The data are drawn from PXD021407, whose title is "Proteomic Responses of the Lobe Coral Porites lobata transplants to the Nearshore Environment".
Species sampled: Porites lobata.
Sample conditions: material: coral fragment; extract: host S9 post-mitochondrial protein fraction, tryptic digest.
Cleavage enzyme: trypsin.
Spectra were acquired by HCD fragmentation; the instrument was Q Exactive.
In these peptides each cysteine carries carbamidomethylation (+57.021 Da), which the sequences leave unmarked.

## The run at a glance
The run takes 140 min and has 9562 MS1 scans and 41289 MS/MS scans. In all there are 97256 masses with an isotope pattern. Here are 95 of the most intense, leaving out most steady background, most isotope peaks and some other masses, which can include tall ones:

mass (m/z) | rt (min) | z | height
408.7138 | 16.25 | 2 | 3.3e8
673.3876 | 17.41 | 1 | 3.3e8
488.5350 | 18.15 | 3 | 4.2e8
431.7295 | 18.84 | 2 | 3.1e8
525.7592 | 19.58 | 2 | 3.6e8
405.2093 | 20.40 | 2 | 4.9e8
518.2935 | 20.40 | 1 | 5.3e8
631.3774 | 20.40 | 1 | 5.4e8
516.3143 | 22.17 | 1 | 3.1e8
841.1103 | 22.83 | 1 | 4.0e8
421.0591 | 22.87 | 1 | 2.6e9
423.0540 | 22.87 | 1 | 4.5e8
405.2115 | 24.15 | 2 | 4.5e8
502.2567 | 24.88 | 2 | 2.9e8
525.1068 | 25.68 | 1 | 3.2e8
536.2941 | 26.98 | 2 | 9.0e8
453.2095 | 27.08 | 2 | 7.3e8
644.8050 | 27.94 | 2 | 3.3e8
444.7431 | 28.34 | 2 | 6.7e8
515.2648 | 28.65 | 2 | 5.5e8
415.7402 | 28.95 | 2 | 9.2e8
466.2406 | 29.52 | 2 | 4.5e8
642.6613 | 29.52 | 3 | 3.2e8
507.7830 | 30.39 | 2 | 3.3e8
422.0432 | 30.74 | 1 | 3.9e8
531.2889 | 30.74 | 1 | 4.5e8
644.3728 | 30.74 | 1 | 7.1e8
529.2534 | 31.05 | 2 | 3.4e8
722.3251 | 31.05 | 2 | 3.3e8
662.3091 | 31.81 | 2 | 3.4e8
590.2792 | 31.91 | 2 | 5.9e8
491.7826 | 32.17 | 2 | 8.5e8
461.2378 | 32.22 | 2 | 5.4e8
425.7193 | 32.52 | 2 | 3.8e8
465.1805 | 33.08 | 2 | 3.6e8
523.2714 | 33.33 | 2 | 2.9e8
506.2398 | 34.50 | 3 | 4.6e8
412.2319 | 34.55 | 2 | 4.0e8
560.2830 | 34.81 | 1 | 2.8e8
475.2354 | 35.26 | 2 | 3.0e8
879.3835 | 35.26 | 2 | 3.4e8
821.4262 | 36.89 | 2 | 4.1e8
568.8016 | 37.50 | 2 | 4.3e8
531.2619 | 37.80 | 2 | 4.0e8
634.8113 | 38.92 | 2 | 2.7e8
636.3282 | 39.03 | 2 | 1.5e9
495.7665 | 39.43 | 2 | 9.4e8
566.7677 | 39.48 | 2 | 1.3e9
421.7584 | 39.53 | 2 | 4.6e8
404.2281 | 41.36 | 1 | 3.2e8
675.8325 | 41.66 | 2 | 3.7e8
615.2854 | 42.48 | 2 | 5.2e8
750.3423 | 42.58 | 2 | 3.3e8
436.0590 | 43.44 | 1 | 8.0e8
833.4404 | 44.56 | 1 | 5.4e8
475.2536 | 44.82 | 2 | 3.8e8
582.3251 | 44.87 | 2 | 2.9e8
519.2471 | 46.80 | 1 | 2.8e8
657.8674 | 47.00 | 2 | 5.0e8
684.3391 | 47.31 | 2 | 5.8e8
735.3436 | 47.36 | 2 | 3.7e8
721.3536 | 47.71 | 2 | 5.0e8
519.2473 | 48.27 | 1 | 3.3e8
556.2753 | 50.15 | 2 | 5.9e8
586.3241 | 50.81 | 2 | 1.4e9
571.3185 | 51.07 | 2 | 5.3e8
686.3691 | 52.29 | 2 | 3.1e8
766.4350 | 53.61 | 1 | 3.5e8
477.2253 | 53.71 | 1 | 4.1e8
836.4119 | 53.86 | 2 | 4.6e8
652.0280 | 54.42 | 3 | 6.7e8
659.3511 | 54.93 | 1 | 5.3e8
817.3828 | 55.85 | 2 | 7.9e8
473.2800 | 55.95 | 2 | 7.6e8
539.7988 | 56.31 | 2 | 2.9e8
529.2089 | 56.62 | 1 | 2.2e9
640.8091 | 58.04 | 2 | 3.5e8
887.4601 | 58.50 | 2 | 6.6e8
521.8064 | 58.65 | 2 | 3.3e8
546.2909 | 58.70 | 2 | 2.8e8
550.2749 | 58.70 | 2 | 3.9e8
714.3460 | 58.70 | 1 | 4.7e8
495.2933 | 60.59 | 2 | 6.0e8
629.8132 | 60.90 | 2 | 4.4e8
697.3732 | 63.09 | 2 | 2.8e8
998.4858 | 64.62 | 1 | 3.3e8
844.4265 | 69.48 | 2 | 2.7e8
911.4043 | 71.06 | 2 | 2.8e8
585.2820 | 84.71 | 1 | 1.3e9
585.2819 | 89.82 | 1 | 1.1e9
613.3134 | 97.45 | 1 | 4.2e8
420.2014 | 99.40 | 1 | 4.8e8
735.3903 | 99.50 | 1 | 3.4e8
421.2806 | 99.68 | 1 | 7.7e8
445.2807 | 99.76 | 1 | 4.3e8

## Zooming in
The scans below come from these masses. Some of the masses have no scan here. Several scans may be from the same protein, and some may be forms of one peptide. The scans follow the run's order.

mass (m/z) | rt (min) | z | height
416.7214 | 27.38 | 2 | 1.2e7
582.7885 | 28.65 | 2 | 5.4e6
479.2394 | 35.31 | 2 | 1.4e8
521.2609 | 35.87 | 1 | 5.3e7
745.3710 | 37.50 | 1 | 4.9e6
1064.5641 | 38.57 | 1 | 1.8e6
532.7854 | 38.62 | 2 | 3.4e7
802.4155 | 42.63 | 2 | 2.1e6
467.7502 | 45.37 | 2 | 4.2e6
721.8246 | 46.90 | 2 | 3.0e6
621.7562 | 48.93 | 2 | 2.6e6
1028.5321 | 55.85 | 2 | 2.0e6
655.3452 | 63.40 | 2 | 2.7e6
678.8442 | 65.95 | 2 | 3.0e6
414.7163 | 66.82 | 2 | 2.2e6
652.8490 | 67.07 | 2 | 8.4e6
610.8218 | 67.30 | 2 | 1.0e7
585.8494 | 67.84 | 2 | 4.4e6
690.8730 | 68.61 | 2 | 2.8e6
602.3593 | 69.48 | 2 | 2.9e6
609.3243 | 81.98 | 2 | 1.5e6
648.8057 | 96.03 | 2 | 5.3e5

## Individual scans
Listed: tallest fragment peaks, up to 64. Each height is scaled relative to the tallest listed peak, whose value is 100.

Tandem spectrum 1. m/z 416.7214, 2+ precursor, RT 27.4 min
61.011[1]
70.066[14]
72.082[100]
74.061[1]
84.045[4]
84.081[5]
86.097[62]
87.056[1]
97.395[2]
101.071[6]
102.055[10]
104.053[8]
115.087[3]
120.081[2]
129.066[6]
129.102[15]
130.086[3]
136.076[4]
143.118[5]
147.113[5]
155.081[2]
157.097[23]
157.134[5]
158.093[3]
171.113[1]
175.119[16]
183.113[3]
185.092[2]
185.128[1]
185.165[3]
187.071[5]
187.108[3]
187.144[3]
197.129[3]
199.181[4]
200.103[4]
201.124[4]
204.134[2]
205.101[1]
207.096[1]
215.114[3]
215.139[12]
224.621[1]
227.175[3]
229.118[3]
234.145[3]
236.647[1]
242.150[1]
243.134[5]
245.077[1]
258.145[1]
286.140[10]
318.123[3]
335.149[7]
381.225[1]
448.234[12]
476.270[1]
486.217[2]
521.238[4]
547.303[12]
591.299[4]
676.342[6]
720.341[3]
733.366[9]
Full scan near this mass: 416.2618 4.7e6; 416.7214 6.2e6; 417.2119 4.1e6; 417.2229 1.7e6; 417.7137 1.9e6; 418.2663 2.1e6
Putative peptide: VGEVICR (near certain, 99%)
Peak identities:
61.011[1] = unassigned
70.066[14] = unassigned
72.082[100] = immonium V
74.061[1] = unassigned
84.045[4] = immonium E-H2O
84.081[5] = unassigned
86.097[62] = immonium L/I
87.056[1] = unassigned
97.395[2] = unassigned
101.071[6] = unassigned
102.055[10] = immonium E
104.053[8] = unassigned
115.087[3] = unassigned
120.081[2] = unassigned
129.066[6] = unassigned
129.102[15] = a2
130.086[3] = unassigned
136.076[4] = unassigned
143.118[5] = unassigned
147.113[5] = unassigned
155.081[2] = unassigned
157.097[23] = b2
157.134[5] = unassigned
158.093[3] = y1-NH3
171.113[1] = unassigned
175.119[16] = y1
183.113[3] = unassigned
185.092[2] = unassigned
185.128[1] = unassigned
185.165[3] = unassigned
187.071[5] = internal-GE
187.108[3] = unassigned
187.144[3] = unassigned
197.129[3] = unassigned
199.181[4] = unassigned
200.103[4] = unassigned
201.124[4] = internal-EV-CO
204.134[2] = unassigned
205.101[1] = unassigned
207.096[1] = unassigned
215.114[3] = unassigned
215.139[12] = unassigned
224.621[1] = unassigned
227.175[3] = unassigned
229.118[3] = internal-EV
234.145[3] = unassigned
236.647[1] = unassigned
242.150[1] = unassigned
243.134[5] = unassigned
245.077[1] = unassigned
258.145[1] = a3
286.140[10] = b3
318.123[3] = y2-NH3
335.149[7] = y2
381.225[1] = unassigned
448.234[12] = y3
476.270[1] = unassigned
486.217[2] = unassigned
521.238[4] = unassigned
547.303[12] = y4
591.299[4] = unassigned
676.342[6] = y5
720.341[3] = unassigned
733.366[9] = y6

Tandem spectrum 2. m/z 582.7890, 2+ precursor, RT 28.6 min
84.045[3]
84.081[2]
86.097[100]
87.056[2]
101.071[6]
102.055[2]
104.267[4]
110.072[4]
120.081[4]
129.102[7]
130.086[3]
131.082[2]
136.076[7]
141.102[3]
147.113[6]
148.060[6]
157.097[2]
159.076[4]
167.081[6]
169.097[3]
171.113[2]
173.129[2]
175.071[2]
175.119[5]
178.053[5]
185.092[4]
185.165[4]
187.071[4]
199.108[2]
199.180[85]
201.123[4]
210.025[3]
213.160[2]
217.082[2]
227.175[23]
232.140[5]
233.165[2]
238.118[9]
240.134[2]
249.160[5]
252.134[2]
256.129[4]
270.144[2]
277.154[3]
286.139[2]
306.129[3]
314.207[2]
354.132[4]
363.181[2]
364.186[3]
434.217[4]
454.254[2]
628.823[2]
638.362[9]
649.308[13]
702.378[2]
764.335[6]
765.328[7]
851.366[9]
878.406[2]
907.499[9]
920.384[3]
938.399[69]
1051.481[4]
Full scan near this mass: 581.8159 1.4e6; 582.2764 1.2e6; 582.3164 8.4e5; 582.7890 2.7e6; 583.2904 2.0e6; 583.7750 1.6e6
Putative peptide: IISSDSQAMGR (near certain, 99%)
Peak identities:
84.045[3] = immonium Q-NH3
84.081[2] = unassigned
86.097[100] = immonium L/I
87.056[2] = unassigned
101.071[6] = immonium Q
102.055[2] = unassigned
104.267[4] = unassigned
110.072[4] = unassigned
120.081[4] = unassigned
129.102[7] = unassigned
130.086[3] = unassigned
131.082[2] = unassigned
136.076[7] = unassigned
141.102[3] = unassigned
147.113[6] = unassigned
148.060[6] = unassigned
157.097[2] = unassigned
159.076[4] = unassigned
167.081[6] = unassigned
169.097[3] = unassigned
171.113[2] = unassigned
173.129[2] = internal-IS-CO
175.071[2] = internal-SS
175.119[5] = y1
178.053[5] = unassigned
185.092[4] = unassigned
185.165[4] = unassigned
187.071[4] = unassigned
199.108[2] = unassigned
199.180[85] = a2
201.123[4] = internal-IS
210.025[3] = unassigned
213.160[2] = unassigned
217.082[2] = unassigned
227.175[23] = b2
232.140[5] = y2
233.165[2] = unassigned
238.118[9] = unassigned
240.134[2] = unassigned
249.160[5] = unassigned
252.134[2] = unassigned
256.129[4] = unassigned
270.144[2] = unassigned
277.154[3] = unassigned
286.139[2] = unassigned
306.129[3] = unassigned
314.207[2] = b3
354.132[4] = unassigned
363.181[2] = y3
364.186[3] = unassigned
434.217[4] = y4
454.254[2] = unassigned
628.823[2] = unassigned
638.362[9] = unassigned
649.308[13] = y6
702.378[2] = unassigned
764.335[6] = y7
765.328[7] = unassigned
851.366[9] = y8
878.406[2] = unassigned
907.499[9] = unassigned
920.384[3] = y9-H2O
938.399[69] = y9
1051.481[4] = y10

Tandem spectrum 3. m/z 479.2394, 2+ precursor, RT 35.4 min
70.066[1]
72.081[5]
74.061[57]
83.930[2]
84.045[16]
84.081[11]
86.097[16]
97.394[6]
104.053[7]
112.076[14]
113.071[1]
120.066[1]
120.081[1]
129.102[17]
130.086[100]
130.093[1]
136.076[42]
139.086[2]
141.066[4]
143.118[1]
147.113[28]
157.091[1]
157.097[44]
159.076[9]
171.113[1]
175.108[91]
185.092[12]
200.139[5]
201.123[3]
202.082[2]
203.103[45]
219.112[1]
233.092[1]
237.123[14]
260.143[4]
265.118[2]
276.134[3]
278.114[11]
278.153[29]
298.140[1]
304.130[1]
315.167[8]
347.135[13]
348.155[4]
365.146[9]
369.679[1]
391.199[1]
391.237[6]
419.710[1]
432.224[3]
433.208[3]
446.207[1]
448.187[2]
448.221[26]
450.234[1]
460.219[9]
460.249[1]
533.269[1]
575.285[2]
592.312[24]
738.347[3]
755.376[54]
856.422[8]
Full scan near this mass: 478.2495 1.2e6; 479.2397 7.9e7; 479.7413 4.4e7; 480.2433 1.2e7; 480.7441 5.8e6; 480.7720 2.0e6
Putative peptide: not identified

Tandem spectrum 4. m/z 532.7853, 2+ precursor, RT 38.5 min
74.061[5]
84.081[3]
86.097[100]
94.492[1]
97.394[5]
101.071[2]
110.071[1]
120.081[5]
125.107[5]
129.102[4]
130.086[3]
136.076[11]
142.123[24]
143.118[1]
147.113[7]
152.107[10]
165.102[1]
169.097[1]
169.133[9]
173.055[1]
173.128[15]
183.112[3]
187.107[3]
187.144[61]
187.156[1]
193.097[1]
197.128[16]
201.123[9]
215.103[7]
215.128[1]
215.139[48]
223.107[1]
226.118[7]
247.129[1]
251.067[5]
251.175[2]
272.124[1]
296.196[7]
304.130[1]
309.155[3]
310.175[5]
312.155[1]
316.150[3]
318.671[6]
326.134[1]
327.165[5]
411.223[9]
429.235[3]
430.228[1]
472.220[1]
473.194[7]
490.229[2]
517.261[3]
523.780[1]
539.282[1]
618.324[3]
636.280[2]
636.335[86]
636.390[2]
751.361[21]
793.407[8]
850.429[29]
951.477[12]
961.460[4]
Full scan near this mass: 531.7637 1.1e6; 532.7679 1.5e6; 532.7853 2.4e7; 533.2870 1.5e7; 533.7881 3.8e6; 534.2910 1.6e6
Putative peptide: LTVDPQTYK (near certain, 99%)
Peak identities:
74.061[5] = immonium T
84.081[3] = immonium K-NH3
86.097[100] = immonium L/I
94.492[1] = unassigned
97.394[5] = unassigned
101.071[2] = immonium Q
110.071[1] = unassigned
120.081[5] = unassigned
125.107[5] = unassigned
129.102[4] = y1-H2O
130.086[3] = y1-NH3
136.076[11] = immonium Y
142.123[24] = unassigned
143.118[1] = unassigned
147.113[7] = y1
152.107[10] = unassigned
165.102[1] = unassigned
169.097[1] = unassigned
169.133[9] = unassigned
173.055[1] = unassigned
173.128[15] = internal-TV-CO
183.112[3] = internal-TV-H2O
187.107[3] = internal-VD-CO
187.144[61] = a2
187.156[1] = unassigned
193.097[1] = unassigned
197.128[16] = b2-H2O
201.123[9] = internal-TV
215.103[7] = internal-VD
215.128[1] = unassigned
215.139[48] = b2
223.107[1] = unassigned
226.118[7] = internal-PQ
247.129[1] = unassigned
251.067[5] = unassigned
251.175[2] = unassigned
272.124[1] = unassigned
296.196[7] = b3-H2O
304.130[1] = unassigned
309.155[3] = internal-PQT-H2O
310.175[5] = y2
312.155[1] = internal-VDP
316.150[3] = internal-TVD
318.671[6] = y5^2
326.134[1] = unassigned
327.165[5] = internal-PQT
411.223[9] = y3
429.235[3] = b4
430.228[1] = unassigned
472.220[1] = unassigned
473.194[7] = unassigned
490.229[2] = internal-PQTY
517.261[3] = unassigned
523.780[1] = precursor-H2O^2
539.282[1] = y4
618.324[3] = y5-H2O
636.280[2] = unassigned
636.335[86] = y5
636.390[2] = unassigned
751.361[21] = y6
793.407[8] = unassigned
850.429[29] = y7
951.477[12] = y8
961.460[4] = unassigned

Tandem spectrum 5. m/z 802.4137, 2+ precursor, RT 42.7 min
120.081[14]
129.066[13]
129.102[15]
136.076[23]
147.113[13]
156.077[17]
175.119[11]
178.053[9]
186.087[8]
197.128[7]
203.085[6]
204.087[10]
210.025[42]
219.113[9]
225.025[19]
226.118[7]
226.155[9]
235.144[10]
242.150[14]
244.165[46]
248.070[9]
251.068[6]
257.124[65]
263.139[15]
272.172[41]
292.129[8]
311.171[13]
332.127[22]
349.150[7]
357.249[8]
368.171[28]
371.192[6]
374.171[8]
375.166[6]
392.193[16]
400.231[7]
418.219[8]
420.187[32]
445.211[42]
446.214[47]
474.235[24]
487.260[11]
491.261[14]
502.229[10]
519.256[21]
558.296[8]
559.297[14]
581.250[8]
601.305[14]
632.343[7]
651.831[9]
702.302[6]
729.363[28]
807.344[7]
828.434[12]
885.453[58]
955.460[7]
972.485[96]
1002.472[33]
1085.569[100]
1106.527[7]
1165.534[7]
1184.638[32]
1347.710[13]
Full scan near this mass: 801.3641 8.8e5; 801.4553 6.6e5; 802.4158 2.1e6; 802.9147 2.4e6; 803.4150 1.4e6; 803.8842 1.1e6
Putative peptide: AGQYVLSGVQNSQPR (near certain, 99%)
Peak identities:
120.081[14] = unassigned
129.066[13] = b2
129.102[15] = unassigned
136.076[23] = immonium Y
147.113[13] = unassigned
156.077[17] = unassigned
175.119[11] = y1
178.053[9] = unassigned
186.087[8] = internal-GQ
197.128[7] = unassigned
203.085[6] = unassigned
204.087[10] = unassigned
210.025[42] = unassigned
219.113[9] = unassigned
225.025[19] = unassigned
226.118[7] = internal-QP
226.155[9] = unassigned
235.144[10] = internal-YV-CO
242.150[14] = unassigned
244.165[46] = unassigned
248.070[9] = unassigned
251.068[6] = unassigned
257.124[65] = b3
263.139[15] = internal-YV
272.172[41] = y2
292.129[8] = internal-QY
311.171[13] = unassigned
332.127[22] = unassigned
349.150[7] = internal-GQY
357.249[8] = unassigned
368.171[28] = unassigned
371.192[6] = unassigned
374.171[8] = unassigned
375.166[6] = unassigned
392.193[16] = a4
400.231[7] = y3
418.219[8] = unassigned
420.187[32] = b4
445.211[42] = unassigned
446.214[47] = unassigned
474.235[24] = unassigned
487.260[11] = y4
491.261[14] = a5
502.229[10] = b5-NH3
519.256[21] = b5
558.296[8] = unassigned
559.297[14] = unassigned
581.250[8] = unassigned
601.305[14] = y5
632.343[7] = b6
651.831[9] = unassigned
702.302[6] = unassigned
729.363[28] = y6
807.344[7] = unassigned
828.434[12] = y7
885.453[58] = y8
955.460[7] = y9-NH3
972.485[96] = y9
1002.472[33] = unassigned
1085.569[100] = y10
1106.527[7] = unassigned
1165.534[7] = unassigned
1184.638[32] = y11
1347.710[13] = y12

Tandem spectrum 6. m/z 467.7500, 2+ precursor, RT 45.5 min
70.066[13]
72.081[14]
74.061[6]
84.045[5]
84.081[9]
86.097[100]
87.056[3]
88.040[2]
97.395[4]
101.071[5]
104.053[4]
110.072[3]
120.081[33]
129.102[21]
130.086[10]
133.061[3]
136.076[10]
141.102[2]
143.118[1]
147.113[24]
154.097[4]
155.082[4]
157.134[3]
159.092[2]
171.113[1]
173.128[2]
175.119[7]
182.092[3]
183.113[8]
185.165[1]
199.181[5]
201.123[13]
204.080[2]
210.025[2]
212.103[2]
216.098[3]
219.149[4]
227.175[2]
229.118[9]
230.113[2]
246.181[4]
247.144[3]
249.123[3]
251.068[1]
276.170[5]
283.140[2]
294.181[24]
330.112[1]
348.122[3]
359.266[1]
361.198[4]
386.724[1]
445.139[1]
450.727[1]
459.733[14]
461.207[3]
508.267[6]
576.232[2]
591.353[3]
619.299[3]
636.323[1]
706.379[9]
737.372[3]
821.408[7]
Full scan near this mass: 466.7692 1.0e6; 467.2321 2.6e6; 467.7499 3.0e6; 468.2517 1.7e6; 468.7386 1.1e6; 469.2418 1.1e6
Putative peptide: LDDTMLVK (near certain, 98%)
Peak identities:
70.066[13] = unassigned
72.081[14] = immonium V
74.061[6] = immonium T
84.045[5] = unassigned
84.081[9] = immonium K-NH3
86.097[100] = immonium L/I
87.056[3] = unassigned
88.040[2] = immonium D
97.395[4] = unassigned
101.071[5] = unassigned
104.053[4] = immonium M
110.072[3] = unassigned
120.081[33] = unassigned
129.102[21] = y1-H2O
130.086[10] = y1-NH3
133.061[3] = unassigned
136.076[10] = unassigned
141.102[2] = unassigned
143.118[1] = unassigned
147.113[24] = y1
154.097[4] = unassigned
155.082[4] = unassigned
157.134[3] = unassigned
159.092[2] = unassigned
171.113[1] = unassigned
173.128[2] = unassigned
175.119[7] = unassigned
182.092[3] = unassigned
183.113[8] = unassigned
185.165[1] = unassigned
199.181[5] = unassigned
201.123[13] = a2
204.080[2] = unassigned
210.025[2] = unassigned
212.103[2] = unassigned
216.098[3] = unassigned
219.149[4] = unassigned
227.175[2] = unassigned
229.118[9] = b2
230.113[2] = unassigned
246.181[4] = y2
247.144[3] = unassigned
249.123[3] = unassigned
251.068[1] = unassigned
276.170[5] = unassigned
283.140[2] = unassigned
294.181[24] = unassigned
330.112[1] = internal-DTM-H2O
348.122[3] = internal-DTM
359.266[1] = y3
361.198[4] = unassigned
386.724[1] = unassigned
445.139[1] = unassigned
450.727[1] = unassigned
459.733[14] = unassigned
461.207[3] = internal-DTML
508.267[6] = unassigned
576.232[2] = b5
591.353[3] = y5
619.299[3] = unassigned
636.323[1] = unassigned
706.379[9] = y6
737.372[3] = unassigned
821.408[7] = y7

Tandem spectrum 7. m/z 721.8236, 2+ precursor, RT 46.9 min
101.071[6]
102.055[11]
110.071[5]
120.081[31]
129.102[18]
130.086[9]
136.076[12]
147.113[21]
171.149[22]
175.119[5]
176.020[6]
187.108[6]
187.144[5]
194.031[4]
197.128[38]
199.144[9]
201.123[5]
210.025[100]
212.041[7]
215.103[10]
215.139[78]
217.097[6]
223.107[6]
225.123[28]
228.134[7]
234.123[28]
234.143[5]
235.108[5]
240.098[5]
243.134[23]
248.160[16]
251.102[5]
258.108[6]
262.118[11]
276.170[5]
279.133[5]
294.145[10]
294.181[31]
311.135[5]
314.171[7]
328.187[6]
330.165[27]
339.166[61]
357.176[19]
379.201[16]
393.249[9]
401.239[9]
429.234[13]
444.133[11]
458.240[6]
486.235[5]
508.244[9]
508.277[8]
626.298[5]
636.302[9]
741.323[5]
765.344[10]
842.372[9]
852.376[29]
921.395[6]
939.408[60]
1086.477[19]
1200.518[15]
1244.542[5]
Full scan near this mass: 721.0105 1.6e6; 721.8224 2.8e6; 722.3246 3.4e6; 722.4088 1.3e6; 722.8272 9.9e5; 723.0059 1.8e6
Putative peptide: ELNFSSEQEMTK (very likely, 90%)
Peak identities:
101.071[6] = immonium Q
102.055[11] = a1
110.071[5] = unassigned
120.081[31] = immonium F
129.102[18] = y1-H2O
130.086[9] = y1-NH3
136.076[12] = unassigned
147.113[21] = y1
171.149[22] = unassigned
175.119[5] = unassigned
176.020[6] = unassigned
187.108[6] = unassigned
187.144[5] = unassigned
194.031[4] = unassigned
197.128[38] = unassigned
199.144[9] = unassigned
201.123[5] = unassigned
210.025[100] = unassigned
212.041[7] = unassigned
215.103[10] = unassigned
215.139[78] = a2
217.097[6] = internal-FS-H2O
223.107[6] = unassigned
225.123[28] = b2-H2O
228.134[7] = internal-LN
234.123[28] = internal-NF-CO
234.143[5] = unassigned
235.108[5] = internal-FS
240.098[5] = internal-EQ-H2O
243.134[23] = b2
248.160[16] = y2
251.102[5] = unassigned
258.108[6] = internal-EQ
262.118[11] = internal-NF
276.170[5] = unassigned
279.133[5] = unassigned
294.145[10] = unassigned
294.181[31] = unassigned
311.135[5] = unassigned
314.171[7] = unassigned
328.187[6] = unassigned
330.165[27] = unassigned
339.166[61] = b3-H2O
357.176[19] = b3
379.201[16] = y3
393.249[9] = unassigned
401.239[9] = unassigned
429.234[13] = unassigned
444.133[11] = unassigned
458.240[6] = unassigned
486.235[5] = b4-H2O
508.244[9] = y4
508.277[8] = unassigned
626.298[5] = unassigned
636.302[9] = y5
741.323[5] = unassigned
765.344[10] = y6
842.372[9] = unassigned
852.376[29] = y7
921.395[6] = y8-H2O
939.408[60] = y8
1086.477[19] = y9
1200.518[15] = y10
1244.542[5] = unassigned

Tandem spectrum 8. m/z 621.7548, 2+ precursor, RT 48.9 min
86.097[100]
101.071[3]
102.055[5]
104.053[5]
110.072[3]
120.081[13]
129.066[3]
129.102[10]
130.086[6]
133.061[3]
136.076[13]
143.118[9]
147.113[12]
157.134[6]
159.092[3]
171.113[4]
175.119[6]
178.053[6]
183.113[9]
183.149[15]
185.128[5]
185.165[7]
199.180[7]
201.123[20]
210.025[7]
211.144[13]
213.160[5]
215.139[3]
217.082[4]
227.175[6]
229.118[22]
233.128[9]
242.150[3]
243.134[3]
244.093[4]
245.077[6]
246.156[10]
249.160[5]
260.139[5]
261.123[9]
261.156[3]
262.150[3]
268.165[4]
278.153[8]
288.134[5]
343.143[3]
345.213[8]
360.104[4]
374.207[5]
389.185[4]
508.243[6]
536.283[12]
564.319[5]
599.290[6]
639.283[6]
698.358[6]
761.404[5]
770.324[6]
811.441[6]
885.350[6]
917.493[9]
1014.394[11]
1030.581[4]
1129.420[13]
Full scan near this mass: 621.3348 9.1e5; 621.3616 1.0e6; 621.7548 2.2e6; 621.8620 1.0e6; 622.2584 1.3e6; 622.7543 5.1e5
Putative peptide: IDEDMMTEMK (near certain, 99%)
Peak identities:
86.097[100] = immonium L/I
101.071[3] = unassigned
102.055[5] = immonium E
104.053[5] = immonium M
110.072[3] = unassigned
120.081[13] = unassigned
129.066[3] = unassigned
129.102[10] = y1-H2O
130.086[6] = y1-NH3
133.061[3] = unassigned
136.076[13] = unassigned
143.118[9] = unassigned
147.113[12] = y1
157.134[6] = unassigned
159.092[3] = unassigned
171.113[4] = unassigned
175.119[6] = unassigned
178.053[6] = unassigned
183.113[9] = unassigned
183.149[15] = unassigned
185.128[5] = unassigned
185.165[7] = unassigned
199.180[7] = unassigned
201.123[20] = a2
210.025[7] = unassigned
211.144[13] = unassigned
213.160[5] = unassigned
215.139[3] = unassigned
217.082[4] = internal-DE-CO
227.175[6] = unassigned
229.118[22] = b2
233.128[9] = unassigned
242.150[3] = unassigned
243.134[3] = unassigned
244.093[4] = unassigned
245.077[6] = internal-DE
246.156[10] = unassigned
249.160[5] = unassigned
260.139[5] = unassigned
261.123[9] = y2-NH3
261.156[3] = unassigned
262.150[3] = unassigned
268.165[4] = unassigned
278.153[8] = y2
288.134[5] = unassigned
343.143[3] = unassigned
345.213[8] = unassigned
360.104[4] = internal-DED
374.207[5] = unassigned
389.185[4] = y3-H2O
508.243[6] = y4
536.283[12] = unassigned
564.319[5] = unassigned
599.290[6] = unassigned
639.283[6] = y5
698.358[6] = unassigned
761.404[5] = unassigned
770.324[6] = y6
811.441[6] = unassigned
885.350[6] = y7
917.493[9] = unassigned
1014.394[11] = y8
1030.581[4] = unassigned
1129.420[13] = y9

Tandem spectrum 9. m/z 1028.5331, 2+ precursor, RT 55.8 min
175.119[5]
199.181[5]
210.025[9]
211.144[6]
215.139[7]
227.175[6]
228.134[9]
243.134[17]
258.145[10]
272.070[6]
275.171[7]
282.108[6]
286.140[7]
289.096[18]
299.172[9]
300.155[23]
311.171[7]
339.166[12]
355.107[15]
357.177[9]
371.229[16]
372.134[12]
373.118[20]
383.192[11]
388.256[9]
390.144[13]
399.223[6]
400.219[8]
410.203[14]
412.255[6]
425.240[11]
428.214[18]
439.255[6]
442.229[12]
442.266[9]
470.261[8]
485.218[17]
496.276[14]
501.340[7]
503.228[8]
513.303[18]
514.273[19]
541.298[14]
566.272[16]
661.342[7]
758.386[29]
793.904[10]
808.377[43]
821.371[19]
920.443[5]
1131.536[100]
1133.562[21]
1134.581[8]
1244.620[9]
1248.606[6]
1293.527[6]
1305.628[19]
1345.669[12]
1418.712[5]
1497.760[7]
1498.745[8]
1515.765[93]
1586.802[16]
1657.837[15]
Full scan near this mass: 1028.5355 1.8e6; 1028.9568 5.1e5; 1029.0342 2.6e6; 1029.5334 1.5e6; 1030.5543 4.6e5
Putative peptide: LEGVAAPLGDSSENSQLLQK (near certain, 99%)
Peak identities:
175.119[5] = unassigned
199.181[5] = unassigned
210.025[9] = unassigned
211.144[6] = unassigned
215.139[7] = a2
227.175[6] = unassigned
228.134[9] = internal-GVA
243.134[17] = b2
258.145[10] = y2-NH3
272.070[6] = unassigned
275.171[7] = y2
282.108[6] = unassigned
286.140[7] = internal-EGV
289.096[18] = unassigned
299.172[9] = internal-GVAA
300.155[23] = b3
311.171[7] = unassigned
339.166[12] = unassigned
355.107[15] = unassigned
357.177[9] = internal-EGVA
371.229[16] = y3-NH3
372.134[12] = unassigned
373.118[20] = unassigned
383.192[11] = internal-PLGD
388.256[9] = y3
390.144[13] = unassigned
399.223[6] = b4
400.219[8] = unassigned
410.203[14] = unassigned
412.255[6] = unassigned
425.240[11] = unassigned
428.214[18] = unassigned
439.255[6] = unassigned
442.229[12] = unassigned
442.266[9] = a5
470.261[8] = b5
485.218[17] = unassigned
496.276[14] = unassigned
501.340[7] = y4
503.228[8] = unassigned
513.303[18] = a6
514.273[19] = unassigned
541.298[14] = b6
566.272[16] = unassigned
661.342[7] = unassigned
758.386[29] = y14^2
793.904[10] = y15^2
808.377[43] = unassigned
821.371[19] = unassigned
920.443[5] = unassigned
1131.536[100] = unassigned
1133.562[21] = unassigned
1134.581[8] = unassigned
1244.620[9] = unassigned
1248.606[6] = y11
1293.527[6] = unassigned
1305.628[19] = y12
1345.669[12] = unassigned
1418.712[5] = y13
1497.760[7] = y14-H2O
1498.745[8] = y14-NH3
1515.765[93] = y14
1586.802[16] = y15
1657.837[15] = y16

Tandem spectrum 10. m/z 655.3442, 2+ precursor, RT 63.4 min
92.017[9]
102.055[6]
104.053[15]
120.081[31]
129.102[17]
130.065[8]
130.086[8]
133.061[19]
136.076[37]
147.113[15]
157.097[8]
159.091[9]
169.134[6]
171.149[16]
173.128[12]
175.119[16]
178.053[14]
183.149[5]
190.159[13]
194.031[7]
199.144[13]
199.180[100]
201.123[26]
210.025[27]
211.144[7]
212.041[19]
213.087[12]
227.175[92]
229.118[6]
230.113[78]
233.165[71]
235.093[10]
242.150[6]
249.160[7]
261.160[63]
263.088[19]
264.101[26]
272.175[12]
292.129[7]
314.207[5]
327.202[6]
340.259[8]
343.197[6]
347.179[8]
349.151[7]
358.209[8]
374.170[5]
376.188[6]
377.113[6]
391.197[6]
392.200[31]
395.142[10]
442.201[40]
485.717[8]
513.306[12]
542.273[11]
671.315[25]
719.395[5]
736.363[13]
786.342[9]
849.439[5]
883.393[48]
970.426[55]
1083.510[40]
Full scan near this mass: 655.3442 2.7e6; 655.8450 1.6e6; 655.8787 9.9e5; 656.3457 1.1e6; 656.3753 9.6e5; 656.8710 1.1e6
Putative peptide: LLISPDEGFYR (near certain, 99%)
Peak identities:
92.017[9] = unassigned
102.055[6] = immonium E
104.053[15] = unassigned
120.081[31] = immonium F
129.102[17] = unassigned
130.065[8] = unassigned
130.086[8] = unassigned
133.061[19] = unassigned
136.076[37] = immonium Y
147.113[15] = unassigned
157.097[8] = unassigned
159.091[9] = unassigned
169.134[6] = unassigned
171.149[16] = unassigned
173.128[12] = internal-IS-CO
175.119[16] = y1
178.053[14] = unassigned
183.149[5] = unassigned
190.159[13] = unassigned
194.031[7] = unassigned
199.144[13] = unassigned
199.180[100] = a2
201.123[26] = internal-IS
210.025[27] = unassigned
211.144[7] = unassigned
212.041[19] = unassigned
213.087[12] = internal-PD
227.175[92] = b2
229.118[6] = unassigned
230.113[78] = unassigned
233.165[71] = unassigned
235.093[10] = unassigned
242.150[6] = unassigned
249.160[7] = unassigned
261.160[63] = unassigned
263.088[19] = unassigned
264.101[26] = unassigned
272.175[12] = unassigned
292.129[7] = unassigned
314.207[5] = internal-LIS
327.202[6] = unassigned
340.259[8] = b3
343.197[6] = unassigned
347.179[8] = unassigned
349.151[7] = unassigned
358.209[8] = unassigned
374.170[5] = unassigned
376.188[6] = unassigned
377.113[6] = unassigned
391.197[6] = unassigned
392.200[31] = unassigned
395.142[10] = unassigned
442.201[40] = y7^2
485.717[8] = y8^2
513.306[12] = unassigned
542.273[11] = y4
671.315[25] = y5
719.395[5] = unassigned
736.363[13] = unassigned
786.342[9] = y6
849.439[5] = unassigned
883.393[48] = y7
970.426[55] = y8
1083.510[40] = y9

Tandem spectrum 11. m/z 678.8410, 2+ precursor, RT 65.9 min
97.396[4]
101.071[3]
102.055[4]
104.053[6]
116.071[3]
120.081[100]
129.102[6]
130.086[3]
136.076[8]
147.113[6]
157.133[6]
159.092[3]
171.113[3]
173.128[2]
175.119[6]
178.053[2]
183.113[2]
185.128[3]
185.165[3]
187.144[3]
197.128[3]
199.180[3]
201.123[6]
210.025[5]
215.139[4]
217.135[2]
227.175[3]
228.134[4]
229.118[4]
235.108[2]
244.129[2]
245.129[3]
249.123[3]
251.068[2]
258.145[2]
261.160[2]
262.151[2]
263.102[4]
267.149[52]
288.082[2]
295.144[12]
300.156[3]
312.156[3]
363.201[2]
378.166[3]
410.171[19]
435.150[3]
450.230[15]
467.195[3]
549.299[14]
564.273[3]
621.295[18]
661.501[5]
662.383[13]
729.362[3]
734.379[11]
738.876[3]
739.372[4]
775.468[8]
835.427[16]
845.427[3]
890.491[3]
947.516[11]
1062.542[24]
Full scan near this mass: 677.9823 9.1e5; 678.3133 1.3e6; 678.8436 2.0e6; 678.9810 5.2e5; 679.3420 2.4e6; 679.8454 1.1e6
Putative peptide: FFDGDLLVSTSR (near certain, 99%)
Peak identities:
97.396[4] = unassigned
101.071[3] = unassigned
102.055[4] = unassigned
104.053[6] = unassigned
116.071[3] = unassigned
120.081[100] = immonium F
129.102[6] = unassigned
130.086[3] = unassigned
136.076[8] = unassigned
147.113[6] = unassigned
157.133[6] = unassigned
159.092[3] = unassigned
171.113[3] = unassigned
173.128[2] = unassigned
175.119[6] = y1
178.053[2] = unassigned
183.113[2] = unassigned
185.128[3] = unassigned
185.165[3] = unassigned
187.144[3] = unassigned
197.128[3] = unassigned
199.180[3] = internal-LL-CO
201.123[6] = internal-DL-CO
210.025[5] = unassigned
215.139[4] = unassigned
217.135[2] = unassigned
227.175[3] = internal-LL
228.134[4] = unassigned
229.118[4] = internal-DL
235.108[2] = internal-FD-CO
244.129[2] = unassigned
245.129[3] = unassigned
249.123[3] = unassigned
251.068[2] = unassigned
258.145[2] = unassigned
261.160[2] = unassigned
262.151[2] = y2
263.102[4] = internal-FD
267.149[52] = a2
288.082[2] = internal-DGD
295.144[12] = b2
300.156[3] = unassigned
312.156[3] = unassigned
363.201[2] = y3
378.166[3] = unassigned
410.171[19] = b3
435.150[3] = internal-FDGD
450.230[15] = y4
467.195[3] = b4
549.299[14] = y5
564.273[3] = unassigned
621.295[18] = unassigned
661.501[5] = unassigned
662.383[13] = y6
729.362[3] = unassigned
734.379[11] = unassigned
738.876[3] = unassigned
739.372[4] = unassigned
775.468[8] = y7
835.427[16] = unassigned
845.427[3] = unassigned
890.491[3] = y8
947.516[11] = y9
1062.542[24] = y10

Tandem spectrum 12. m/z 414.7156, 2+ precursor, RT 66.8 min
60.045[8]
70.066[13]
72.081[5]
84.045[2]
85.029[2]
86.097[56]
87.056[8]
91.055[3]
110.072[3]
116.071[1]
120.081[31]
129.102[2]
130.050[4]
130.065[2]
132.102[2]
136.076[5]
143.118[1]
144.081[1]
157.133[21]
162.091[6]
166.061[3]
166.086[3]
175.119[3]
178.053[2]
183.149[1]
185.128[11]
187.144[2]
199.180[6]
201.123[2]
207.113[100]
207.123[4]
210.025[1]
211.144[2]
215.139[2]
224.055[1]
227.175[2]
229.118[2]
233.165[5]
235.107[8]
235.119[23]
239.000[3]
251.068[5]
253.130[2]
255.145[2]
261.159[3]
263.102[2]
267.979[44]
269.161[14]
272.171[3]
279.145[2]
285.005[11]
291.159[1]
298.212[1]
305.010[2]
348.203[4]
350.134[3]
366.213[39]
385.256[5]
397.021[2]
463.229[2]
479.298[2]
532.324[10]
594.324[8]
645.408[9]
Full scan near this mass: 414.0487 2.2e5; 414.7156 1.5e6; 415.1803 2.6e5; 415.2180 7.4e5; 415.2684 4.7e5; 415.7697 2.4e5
Putative peptide: SFDIPHL (very likely, 95%)
Peak identities:
60.045[8] = a1
70.066[13] = immonium P
72.081[5] = unassigned
84.045[2] = unassigned
85.029[2] = unassigned
86.097[56] = immonium L/I
87.056[8] = unassigned
91.055[3] = unassigned
110.072[3] = immonium H
116.071[1] = unassigned
120.081[31] = immonium F
129.102[2] = unassigned
130.050[4] = unassigned
130.065[2] = unassigned
132.102[2] = y1
136.076[5] = unassigned
143.118[1] = unassigned
144.081[1] = unassigned
157.133[21] = unassigned
162.091[6] = unassigned
166.061[3] = unassigned
166.086[3] = unassigned
175.119[3] = unassigned
178.053[2] = unassigned
183.149[1] = internal-IP-CO
185.128[11] = unassigned
187.144[2] = unassigned
199.180[6] = unassigned
201.123[2] = internal-DI-CO
207.113[100] = a2
207.123[4] = internal-PH-CO
210.025[1] = unassigned
211.144[2] = internal-IP
215.139[2] = unassigned
224.055[1] = unassigned
227.175[2] = unassigned
229.118[2] = internal-DI
233.165[5] = unassigned
235.107[8] = b2
235.119[23] = internal-PH
239.000[3] = unassigned
251.068[5] = unassigned
253.130[2] = unassigned
255.145[2] = unassigned
261.159[3] = unassigned
263.102[2] = internal-FD
267.979[44] = unassigned
269.161[14] = y2
272.171[3] = unassigned
279.145[2] = unassigned
285.005[11] = unassigned
291.159[1] = unassigned
298.212[1] = unassigned
305.010[2] = unassigned
348.203[4] = y3-H2O
350.134[3] = b3
366.213[39] = y3
385.256[5] = unassigned
397.021[2] = unassigned
463.229[2] = internal-DIPH
479.298[2] = y4
532.324[10] = unassigned
594.324[8] = y5
645.408[9] = unassigned

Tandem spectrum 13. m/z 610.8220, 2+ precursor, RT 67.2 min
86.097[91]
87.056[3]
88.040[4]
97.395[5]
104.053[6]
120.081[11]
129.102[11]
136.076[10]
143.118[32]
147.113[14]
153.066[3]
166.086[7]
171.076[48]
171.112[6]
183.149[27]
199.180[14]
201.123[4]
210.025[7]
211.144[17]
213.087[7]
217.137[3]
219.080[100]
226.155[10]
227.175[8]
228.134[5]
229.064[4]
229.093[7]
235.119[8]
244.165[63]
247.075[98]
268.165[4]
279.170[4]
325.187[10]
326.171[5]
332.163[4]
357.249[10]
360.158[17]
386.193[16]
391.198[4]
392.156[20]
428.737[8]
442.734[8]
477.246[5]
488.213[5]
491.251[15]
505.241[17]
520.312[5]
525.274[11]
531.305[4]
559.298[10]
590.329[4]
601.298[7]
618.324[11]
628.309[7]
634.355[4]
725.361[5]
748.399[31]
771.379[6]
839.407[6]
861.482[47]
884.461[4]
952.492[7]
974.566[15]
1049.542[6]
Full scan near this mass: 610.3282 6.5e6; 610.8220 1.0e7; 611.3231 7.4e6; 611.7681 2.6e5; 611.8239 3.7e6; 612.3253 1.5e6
Putative peptide: DMILNNYLPK (near certain, 99%)
Peak identities:
86.097[91] = immonium L/I
87.056[3] = immonium N
88.040[4] = a1
97.395[5] = unassigned
104.053[6] = immonium M
120.081[11] = unassigned
129.102[11] = y1-H2O
136.076[10] = immonium Y
143.118[32] = unassigned
147.113[14] = y1
153.066[3] = unassigned
166.086[7] = unassigned
171.076[48] = unassigned
171.112[6] = unassigned
183.149[27] = internal-LP-CO
199.180[14] = internal-IL-CO
201.123[4] = unassigned
210.025[7] = unassigned
211.144[17] = internal-LP
213.087[7] = unassigned
217.137[3] = unassigned
219.080[100] = a2
226.155[10] = y2-H2O
227.175[8] = internal-IL
228.134[5] = internal-LN
229.064[4] = b2-H2O
229.093[7] = internal-NN
235.119[8] = unassigned
244.165[63] = y2
247.075[98] = b2
268.165[4] = unassigned
279.170[4] = unassigned
325.187[10] = unassigned
326.171[5] = unassigned
332.163[4] = a3
357.249[10] = y3
360.158[17] = b3
386.193[16] = unassigned
391.198[4] = internal-NYL
392.156[20] = internal-NNY
428.737[8] = unassigned
442.734[8] = unassigned
477.246[5] = unassigned
488.213[5] = unassigned
491.251[15] = unassigned
505.241[17] = internal-LNNY
520.312[5] = y4
525.274[11] = unassigned
531.305[4] = unassigned
559.298[10] = unassigned
590.329[4] = unassigned
601.298[7] = unassigned
618.324[11] = unassigned
628.309[7] = unassigned
634.355[4] = y5
725.361[5] = unassigned
748.399[31] = y6
771.379[6] = unassigned
839.407[6] = unassigned
861.482[47] = y7
884.461[4] = unassigned
952.492[7] = unassigned
974.566[15] = y8
1049.542[6] = unassigned

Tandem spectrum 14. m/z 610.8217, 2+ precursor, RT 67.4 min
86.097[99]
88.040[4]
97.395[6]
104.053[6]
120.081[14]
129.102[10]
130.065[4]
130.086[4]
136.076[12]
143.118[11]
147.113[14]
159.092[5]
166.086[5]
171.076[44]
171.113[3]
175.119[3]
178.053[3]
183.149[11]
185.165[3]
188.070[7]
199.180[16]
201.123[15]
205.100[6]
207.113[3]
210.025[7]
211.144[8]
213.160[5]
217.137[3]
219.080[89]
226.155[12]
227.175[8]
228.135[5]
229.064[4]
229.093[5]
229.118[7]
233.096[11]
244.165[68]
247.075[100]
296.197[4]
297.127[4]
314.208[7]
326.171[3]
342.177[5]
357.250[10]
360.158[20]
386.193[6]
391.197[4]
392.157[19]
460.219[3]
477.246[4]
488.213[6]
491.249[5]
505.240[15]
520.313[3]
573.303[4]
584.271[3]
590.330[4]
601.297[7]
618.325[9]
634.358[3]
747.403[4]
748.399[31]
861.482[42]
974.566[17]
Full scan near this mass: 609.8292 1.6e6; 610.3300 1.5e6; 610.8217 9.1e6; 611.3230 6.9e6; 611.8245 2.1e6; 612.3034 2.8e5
Same precursor as scan 13 and at about the same time. The peaks in common include that scan's y1, y2, y3, y4, y5, y6, y7 and y8.
Putative peptide: DMILNNYLPK (near certain, 99%)
Peak identities:
86.097[99] = immonium L/I
88.040[4] = a1
97.395[6] = unassigned
104.053[6] = immonium M
120.081[14] = unassigned
129.102[10] = y1-H2O
130.065[4] = unassigned
130.086[4] = y1-NH3
136.076[12] = immonium Y
143.118[11] = unassigned
147.113[14] = y1
159.092[5] = unassigned
166.086[5] = unassigned
171.076[44] = unassigned
171.113[3] = unassigned
175.119[3] = unassigned
178.053[3] = unassigned
183.149[11] = internal-LP-CO
185.165[3] = unassigned
188.070[7] = unassigned
199.180[16] = internal-IL-CO
201.123[15] = unassigned
205.100[6] = unassigned
207.113[3] = unassigned
210.025[7] = unassigned
211.144[8] = internal-LP
213.160[5] = unassigned
217.137[3] = unassigned
219.080[89] = a2
226.155[12] = y2-H2O
227.175[8] = internal-IL
228.135[5] = internal-LN
229.064[4] = b2-H2O
229.093[5] = internal-NN
229.118[7] = unassigned
233.096[11] = unassigned
244.165[68] = y2
247.075[100] = b2
296.197[4] = unassigned
297.127[4] = unassigned
314.208[7] = unassigned
326.171[3] = unassigned
342.177[5] = internal-LNN
357.250[10] = y3
360.158[20] = b3
386.193[6] = unassigned
391.197[4] = internal-NYL
392.157[19] = internal-NNY
460.219[3] = unassigned
477.246[4] = unassigned
488.213[6] = unassigned
491.249[5] = unassigned
505.240[15] = internal-LNNY
520.313[3] = y4
573.303[4] = unassigned
584.271[3] = unassigned
590.330[4] = unassigned
601.297[7] = unassigned
618.325[9] = unassigned
634.358[3] = y5
747.403[4] = unassigned
748.399[31] = y6
861.482[42] = y7
974.566[17] = y8

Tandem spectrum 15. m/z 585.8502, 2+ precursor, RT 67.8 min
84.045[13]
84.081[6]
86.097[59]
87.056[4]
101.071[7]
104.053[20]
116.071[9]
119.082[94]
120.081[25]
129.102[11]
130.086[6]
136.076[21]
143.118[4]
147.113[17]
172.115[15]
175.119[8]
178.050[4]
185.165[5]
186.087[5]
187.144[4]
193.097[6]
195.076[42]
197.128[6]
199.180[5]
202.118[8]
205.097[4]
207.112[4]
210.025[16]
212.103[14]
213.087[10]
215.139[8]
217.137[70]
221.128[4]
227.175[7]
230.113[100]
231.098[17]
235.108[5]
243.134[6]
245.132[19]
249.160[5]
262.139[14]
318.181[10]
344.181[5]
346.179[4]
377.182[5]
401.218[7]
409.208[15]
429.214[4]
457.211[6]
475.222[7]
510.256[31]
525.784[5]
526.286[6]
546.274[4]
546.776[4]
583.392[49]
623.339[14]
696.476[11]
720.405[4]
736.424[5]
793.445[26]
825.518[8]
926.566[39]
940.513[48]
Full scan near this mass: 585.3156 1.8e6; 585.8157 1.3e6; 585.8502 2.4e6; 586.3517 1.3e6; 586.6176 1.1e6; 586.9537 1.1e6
Putative peptide: MITEIPVLVR (near certain, 99%)
Peak identities:
84.045[13] = immonium E-H2O
84.081[6] = unassigned
86.097[59] = immonium L/I
87.056[4] = unassigned
101.071[7] = unassigned
104.053[20] = immonium M
116.071[9] = unassigned
119.082[94] = unassigned
120.081[25] = unassigned
129.102[11] = unassigned
130.086[6] = unassigned
136.076[21] = unassigned
143.118[4] = unassigned
147.113[17] = unassigned
172.115[15] = unassigned
175.119[8] = y1
178.050[4] = unassigned
185.165[5] = unassigned
186.087[5] = unassigned
187.144[4] = unassigned
193.097[6] = unassigned
195.076[42] = unassigned
197.128[6] = unassigned
199.180[5] = unassigned
202.118[8] = unassigned
205.097[4] = unassigned
207.112[4] = unassigned
210.025[16] = unassigned
212.103[14] = unassigned
213.087[10] = unassigned
215.139[8] = unassigned
217.137[70] = a2
221.128[4] = unassigned
227.175[7] = unassigned
230.113[100] = unassigned
231.098[17] = unassigned
235.108[5] = unassigned
243.134[6] = unassigned
245.132[19] = b2
249.160[5] = unassigned
262.139[14] = unassigned
318.181[10] = a3
344.181[5] = internal-ITE
346.179[4] = b3
377.182[5] = unassigned
401.218[7] = unassigned
409.208[15] = unassigned
429.214[4] = unassigned
457.211[6] = b4-H2O
475.222[7] = b4
510.256[31] = unassigned
525.784[5] = unassigned
526.286[6] = unassigned
546.274[4] = unassigned
546.776[4] = unassigned
583.392[49] = y5
623.339[14] = unassigned
696.476[11] = y6
720.405[4] = unassigned
736.424[5] = unassigned
793.445[26] = unassigned
825.518[8] = y7
926.566[39] = y8
940.513[48] = unassigned
Probably mixed in: TQFGLITFDK/2 at m/z 585.31, with 147.113 is y1, 230.113 is b2, 262.139 is y2, 377.182 is b3, 409.208 is y3, 510.256 is y4, 623.339 is y5, 736.424 is y6, 793.445 is y7, 940.513 is y8

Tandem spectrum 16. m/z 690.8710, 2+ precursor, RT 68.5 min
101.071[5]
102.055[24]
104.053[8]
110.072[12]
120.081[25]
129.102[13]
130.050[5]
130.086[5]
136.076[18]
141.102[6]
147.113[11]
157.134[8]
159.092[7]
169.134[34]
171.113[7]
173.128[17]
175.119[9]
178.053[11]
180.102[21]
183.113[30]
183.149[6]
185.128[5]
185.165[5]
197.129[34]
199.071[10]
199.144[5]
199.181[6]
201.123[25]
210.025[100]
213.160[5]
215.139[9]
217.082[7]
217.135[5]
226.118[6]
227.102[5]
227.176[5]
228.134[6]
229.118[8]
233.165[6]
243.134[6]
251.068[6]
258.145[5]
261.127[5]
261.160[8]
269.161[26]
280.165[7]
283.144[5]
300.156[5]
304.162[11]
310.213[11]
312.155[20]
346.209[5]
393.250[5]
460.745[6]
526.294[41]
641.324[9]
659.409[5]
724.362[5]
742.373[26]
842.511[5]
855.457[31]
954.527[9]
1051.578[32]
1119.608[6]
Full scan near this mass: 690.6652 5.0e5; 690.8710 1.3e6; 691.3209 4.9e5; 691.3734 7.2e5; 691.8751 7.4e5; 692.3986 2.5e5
Putative peptide: LM(ox)DTMISLLAQK via the M+1 peak (toss-up, 60%)
Peak identities:
101.071[5] = immonium Q
102.055[24] = unassigned
104.053[8] = immonium M
110.072[12] = unassigned
120.081[25] = unassigned
129.102[13] = y1-H2O
130.050[5] = unassigned
130.086[5] = y1-NH3
136.076[18] = unassigned
141.102[6] = unassigned
147.113[11] = y1
157.134[8] = unassigned
159.092[7] = unassigned
169.134[34] = unassigned
171.113[7] = unassigned
173.128[17] = unassigned
175.119[9] = unassigned
178.053[11] = unassigned
180.102[21] = unassigned
183.113[30] = unassigned
183.149[6] = unassigned
185.128[5] = unassigned
185.165[5] = unassigned
197.129[34] = b2-CH4SO
199.071[10] = unassigned
199.144[5] = unassigned
199.181[6] = unassigned
201.123[25] = unassigned
210.025[100] = unassigned
213.160[5] = unassigned
215.139[9] = unassigned
217.082[7] = unassigned
217.135[5] = unassigned
226.118[6] = unassigned
227.102[5] = unassigned
227.176[5] = unassigned
228.134[6] = unassigned
229.118[8] = unassigned
233.165[6] = unassigned
243.134[6] = unassigned
251.068[6] = unassigned
258.145[5] = y2-NH3
261.127[5] = b2
261.160[8] = unassigned
269.161[26] = unassigned
280.165[7] = unassigned
283.144[5] = unassigned
300.156[5] = unassigned
304.162[11] = unassigned
310.213[11] = unassigned
312.155[20] = b3-CH4SO
346.209[5] = y3
393.250[5] = unassigned
460.745[6] = unassigned
526.294[41] = unassigned
641.324[9] = unassigned
659.409[5] = y6
724.362[5] = unassigned
742.373[26] = unassigned
842.511[5] = unassigned
855.457[31] = unassigned
954.527[9] = unassigned
1051.578[32] = unassigned
1119.608[6] = y10

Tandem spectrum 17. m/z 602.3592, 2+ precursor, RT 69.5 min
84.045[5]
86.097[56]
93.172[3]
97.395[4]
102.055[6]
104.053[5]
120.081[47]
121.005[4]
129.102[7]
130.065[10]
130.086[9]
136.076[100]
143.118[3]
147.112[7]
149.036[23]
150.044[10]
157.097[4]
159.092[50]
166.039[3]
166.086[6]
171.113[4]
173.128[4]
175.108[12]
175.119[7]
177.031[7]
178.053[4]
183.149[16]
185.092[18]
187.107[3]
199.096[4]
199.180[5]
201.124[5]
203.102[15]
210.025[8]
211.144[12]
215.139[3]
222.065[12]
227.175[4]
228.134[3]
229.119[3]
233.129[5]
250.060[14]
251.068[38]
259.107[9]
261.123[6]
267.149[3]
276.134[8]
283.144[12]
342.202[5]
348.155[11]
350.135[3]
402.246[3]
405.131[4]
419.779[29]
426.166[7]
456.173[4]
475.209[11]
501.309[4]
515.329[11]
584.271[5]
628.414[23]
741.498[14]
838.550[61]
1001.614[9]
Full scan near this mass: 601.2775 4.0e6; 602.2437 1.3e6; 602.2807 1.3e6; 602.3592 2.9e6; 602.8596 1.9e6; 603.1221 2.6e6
Putative peptide: TTYPIILNLR (near certain, 99%)
Peak identities:
84.045[5] = unassigned
86.097[56] = immonium L/I
93.172[3] = unassigned
97.395[4] = unassigned
102.055[6] = unassigned
104.053[5] = unassigned
120.081[47] = unassigned
121.005[4] = unassigned
129.102[7] = unassigned
130.065[10] = unassigned
130.086[9] = unassigned
136.076[100] = immonium Y
143.118[3] = unassigned
147.112[7] = unassigned
149.036[23] = unassigned
150.044[10] = unassigned
157.097[4] = unassigned
159.092[50] = unassigned
166.039[3] = unassigned
166.086[6] = unassigned
171.113[4] = unassigned
173.128[4] = unassigned
175.108[12] = a2
175.119[7] = y1
177.031[7] = unassigned
178.053[4] = unassigned
183.149[16] = internal-PI-CO
185.092[18] = b2-H2O
187.107[3] = unassigned
199.096[4] = unassigned
199.180[5] = internal-II-CO
201.124[5] = unassigned
203.102[15] = b2
210.025[8] = unassigned
211.144[12] = internal-PI
215.139[3] = unassigned
222.065[12] = unassigned
227.175[4] = internal-II
228.134[3] = internal-LN
229.119[3] = unassigned
233.129[5] = internal-YP-CO
250.060[14] = unassigned
251.068[38] = unassigned
259.107[9] = unassigned
261.123[6] = internal-YP
267.149[3] = unassigned
276.134[8] = unassigned
283.144[12] = unassigned
342.202[5] = unassigned
348.155[11] = b3-H2O
350.135[3] = unassigned
402.246[3] = y3
405.131[4] = unassigned
419.779[29] = y7^2
426.166[7] = unassigned
456.173[4] = unassigned
475.209[11] = unassigned
501.309[4] = y8^2
515.329[11] = y4
584.271[5] = unassigned
628.414[23] = y5
741.498[14] = y6
838.550[61] = y7
1001.614[9] = y8

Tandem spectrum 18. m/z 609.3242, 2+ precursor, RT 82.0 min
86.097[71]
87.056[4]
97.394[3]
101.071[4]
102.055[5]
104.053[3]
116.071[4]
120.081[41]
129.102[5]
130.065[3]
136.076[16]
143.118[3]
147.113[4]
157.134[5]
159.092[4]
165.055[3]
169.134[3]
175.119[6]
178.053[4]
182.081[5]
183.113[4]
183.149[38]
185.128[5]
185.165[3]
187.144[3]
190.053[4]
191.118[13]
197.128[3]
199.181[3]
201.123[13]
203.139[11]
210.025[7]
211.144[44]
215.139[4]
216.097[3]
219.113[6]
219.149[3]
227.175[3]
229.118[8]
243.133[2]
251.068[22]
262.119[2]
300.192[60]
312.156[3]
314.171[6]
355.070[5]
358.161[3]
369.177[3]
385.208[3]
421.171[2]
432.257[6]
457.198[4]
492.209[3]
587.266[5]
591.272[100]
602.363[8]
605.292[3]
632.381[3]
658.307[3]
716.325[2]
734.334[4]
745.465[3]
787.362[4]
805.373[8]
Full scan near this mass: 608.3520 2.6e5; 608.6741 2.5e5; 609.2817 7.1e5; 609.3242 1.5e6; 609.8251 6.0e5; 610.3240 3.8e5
Putative peptide: AFSDALEAIPLA (near certain, 99%)
Peak identities:
86.097[71] = immonium L/I
87.056[4] = unassigned
97.394[3] = unassigned
101.071[4] = unassigned
102.055[5] = immonium E
104.053[3] = unassigned
116.071[4] = unassigned
120.081[41] = immonium F
129.102[5] = unassigned
130.065[3] = unassigned
136.076[16] = unassigned
143.118[3] = unassigned
147.113[4] = unassigned
157.134[5] = unassigned
159.092[4] = unassigned
165.055[3] = unassigned
169.134[3] = unassigned
175.119[6] = unassigned
178.053[4] = unassigned
182.081[5] = unassigned
183.113[4] = unassigned
183.149[38] = unassigned
185.128[5] = y2-H2O
185.165[3] = unassigned
187.144[3] = unassigned
190.053[4] = unassigned
191.118[13] = a2
197.128[3] = unassigned
199.181[3] = unassigned
201.123[13] = unassigned
203.139[11] = y2
210.025[7] = unassigned
211.144[44] = unassigned
215.139[4] = unassigned
216.097[3] = unassigned
219.113[6] = b2
219.149[3] = unassigned
227.175[3] = unassigned
229.118[8] = unassigned
243.133[2] = unassigned
251.068[22] = unassigned
262.119[2] = unassigned
300.192[60] = y3
312.156[3] = unassigned
314.171[6] = internal-ALE
355.070[5] = unassigned
358.161[3] = unassigned
369.177[3] = unassigned
385.208[3] = internal-ALEA
421.171[2] = b4
432.257[6] = unassigned
457.198[4] = unassigned
492.209[3] = b5
587.266[5] = unassigned
591.272[100] = unassigned
602.363[8] = unassigned
605.292[3] = b6
632.381[3] = unassigned
658.307[3] = unassigned
716.325[2] = b7-H2O
734.334[4] = b7
745.465[3] = unassigned
787.362[4] = b8-H2O
805.373[8] = b8

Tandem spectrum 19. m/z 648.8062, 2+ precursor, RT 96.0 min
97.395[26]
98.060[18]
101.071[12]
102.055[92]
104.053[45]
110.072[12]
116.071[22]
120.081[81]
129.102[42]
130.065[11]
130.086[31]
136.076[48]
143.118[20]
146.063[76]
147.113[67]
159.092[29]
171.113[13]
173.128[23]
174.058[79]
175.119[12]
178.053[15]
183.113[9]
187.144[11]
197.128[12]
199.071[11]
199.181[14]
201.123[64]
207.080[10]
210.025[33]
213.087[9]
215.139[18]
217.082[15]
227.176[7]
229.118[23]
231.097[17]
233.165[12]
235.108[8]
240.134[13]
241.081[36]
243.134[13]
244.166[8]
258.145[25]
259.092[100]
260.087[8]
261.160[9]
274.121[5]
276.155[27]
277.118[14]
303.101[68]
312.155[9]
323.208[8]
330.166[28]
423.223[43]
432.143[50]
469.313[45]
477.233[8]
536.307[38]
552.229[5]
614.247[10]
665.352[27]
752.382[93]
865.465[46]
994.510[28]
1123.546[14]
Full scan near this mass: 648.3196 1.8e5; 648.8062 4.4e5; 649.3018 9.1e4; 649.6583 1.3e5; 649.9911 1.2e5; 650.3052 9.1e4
Putative peptide: (ac)-MEELSELFEK (near certain, 99%)
Peak identities:
97.395[26] = unassigned
98.060[18] = unassigned
101.071[12] = unassigned
102.055[92] = immonium E
104.053[45] = immonium M
110.072[12] = unassigned
116.071[22] = unassigned
120.081[81] = immonium F
129.102[42] = y1-H2O
130.065[11] = unassigned
130.086[31] = y1-NH3
136.076[48] = unassigned
143.118[20] = unassigned
146.063[76] = a1
147.113[67] = y1
159.092[29] = unassigned
171.113[13] = unassigned
173.128[23] = internal-LS-CO
174.058[79] = b1
175.119[12] = unassigned
178.053[15] = unassigned
183.113[9] = internal-LS-H2O
187.144[11] = unassigned
197.128[12] = unassigned
199.071[11] = internal-SE-H2O
199.181[14] = unassigned
201.123[64] = internal-LS
207.080[10] = unassigned
210.025[33] = unassigned
213.087[9] = unassigned
215.139[18] = internal-EL-CO
217.082[15] = internal-SE
227.176[7] = unassigned
229.118[23] = unassigned
231.097[17] = internal-EE-CO
233.165[12] = internal-LF-CO
235.108[8] = unassigned
240.134[13] = unassigned
241.081[36] = internal-EE-H2O
243.134[13] = internal-EL
244.166[8] = unassigned
258.145[25] = y2-H2O
259.092[100] = internal-EE
260.087[8] = unassigned
261.160[9] = internal-LF
274.121[5] = unassigned
276.155[27] = y2
277.118[14] = internal-FE
303.101[68] = b2
312.155[9] = internal-ELS-H2O
323.208[8] = unassigned
330.166[28] = internal-ELS
423.223[43] = y3
432.143[50] = b3
469.313[45] = unassigned
477.233[8] = internal-SELF
536.307[38] = y4
552.229[5] = unassigned
614.247[10] = b5-H2O
665.352[27] = y5
752.382[93] = y6
865.465[46] = y7
994.510[28] = y8
1123.546[14] = y9

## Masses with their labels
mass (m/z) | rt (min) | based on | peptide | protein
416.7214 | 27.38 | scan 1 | VGEVICR | Urease (A0ABN8MXF7)
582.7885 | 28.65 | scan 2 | IISSDSQAMGR | Urease (A0ABN8MXF7)
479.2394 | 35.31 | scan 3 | unlabelled | -
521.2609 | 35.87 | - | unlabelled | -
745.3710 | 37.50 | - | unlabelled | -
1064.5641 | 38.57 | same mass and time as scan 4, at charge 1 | LTVDPQTYK | Urease (A0ABN8MXF7)
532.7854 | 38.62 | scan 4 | LTVDPQTYK | Urease (A0ABN8MXF7)
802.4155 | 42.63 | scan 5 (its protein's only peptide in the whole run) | AGQYVLSGVQNSQPR | Uncharacterized protein (A0ABN8N6M4) (rests on one peptide)
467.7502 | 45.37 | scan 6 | LDDTMLVK | T-complex protein 1 subunit epsilon (A0ABN8S1S9)
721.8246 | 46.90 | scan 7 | ELNFSSEQEMTK | Phosphodiesterase delta-like protein (A0ABN8N2S2)
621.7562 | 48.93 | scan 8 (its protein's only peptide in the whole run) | IDEDMMTEMK | EF-hand domain-containing protein (A0ABN8R901) (rests on one peptide)
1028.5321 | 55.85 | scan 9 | LEGVAAPLGDSSENSQLLQK | Dynamin-type G domain-containing protein (A0ABN8MYD0)
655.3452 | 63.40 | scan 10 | LLISPDEGFYR | UBC core domain-containing protein (A0ABN8R861)
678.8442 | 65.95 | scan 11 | FFDGDLLVSTSR | Phosphodiesterase delta-like protein (A0ABN8N2S2)
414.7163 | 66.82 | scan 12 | SFDIPHL | Dynamin-type G domain-containing protein (A0ABN8MYD0)
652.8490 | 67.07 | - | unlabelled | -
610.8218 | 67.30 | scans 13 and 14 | DMILNNYLPK | Urease (A0ABN8MXF7)
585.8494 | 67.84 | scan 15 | MITEIPVLVR | Dynamin-type G domain-containing protein (A0ABN8MYD0)
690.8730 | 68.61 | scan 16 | LM(ox)DTMISLLAQK via the M+1 peak (uncertain) | Dynamin-type G domain-containing protein (A0ABN8MYD0), if the peptide is right
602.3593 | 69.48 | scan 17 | TTYPIILNLR | Dynamin-type G domain-containing protein (A0ABN8MYD0)
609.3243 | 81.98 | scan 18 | AFSDALEAIPLA | T-complex protein 1 subunit epsilon (A0ABN8S1S9)
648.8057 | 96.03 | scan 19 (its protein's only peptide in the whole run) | (ac)-MEELSELFEK | Uncharacterized protein (A0ABN8Q916) (rests on one peptide)

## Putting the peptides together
- Scans 1, 2, 4, 13 and 14: 4 peptides of Urease (PLOB_00039705, A0ABN8MXF7). These scans cover residues 631-648 and 799-817 of its 849 residues.
- Scans 6 and 18: 2 peptides of T-complex protein 1 subunit epsilon (PLOB_00029034, A0ABN8S1S9). These scans cover residues 225-232 and 456-467 of its 546 residues.
- Scans 7 and 11: 2 peptides of Phosphodiesterase delta-like protein (PLOB_00039347, A0ABN8N2S2). These scans cover residues 62-73 and 133-144 of its 150 residues.
- Scans 9, 12, 15 and 17: 4 peptides of Dynamin-type G domain-containing protein (PLOB_00039450, A0ABN8MYD0). These scans cover residues 37-43, 81-90, 314-323 and 415-434 of its 1314 residues. Scan 16 may belong here too.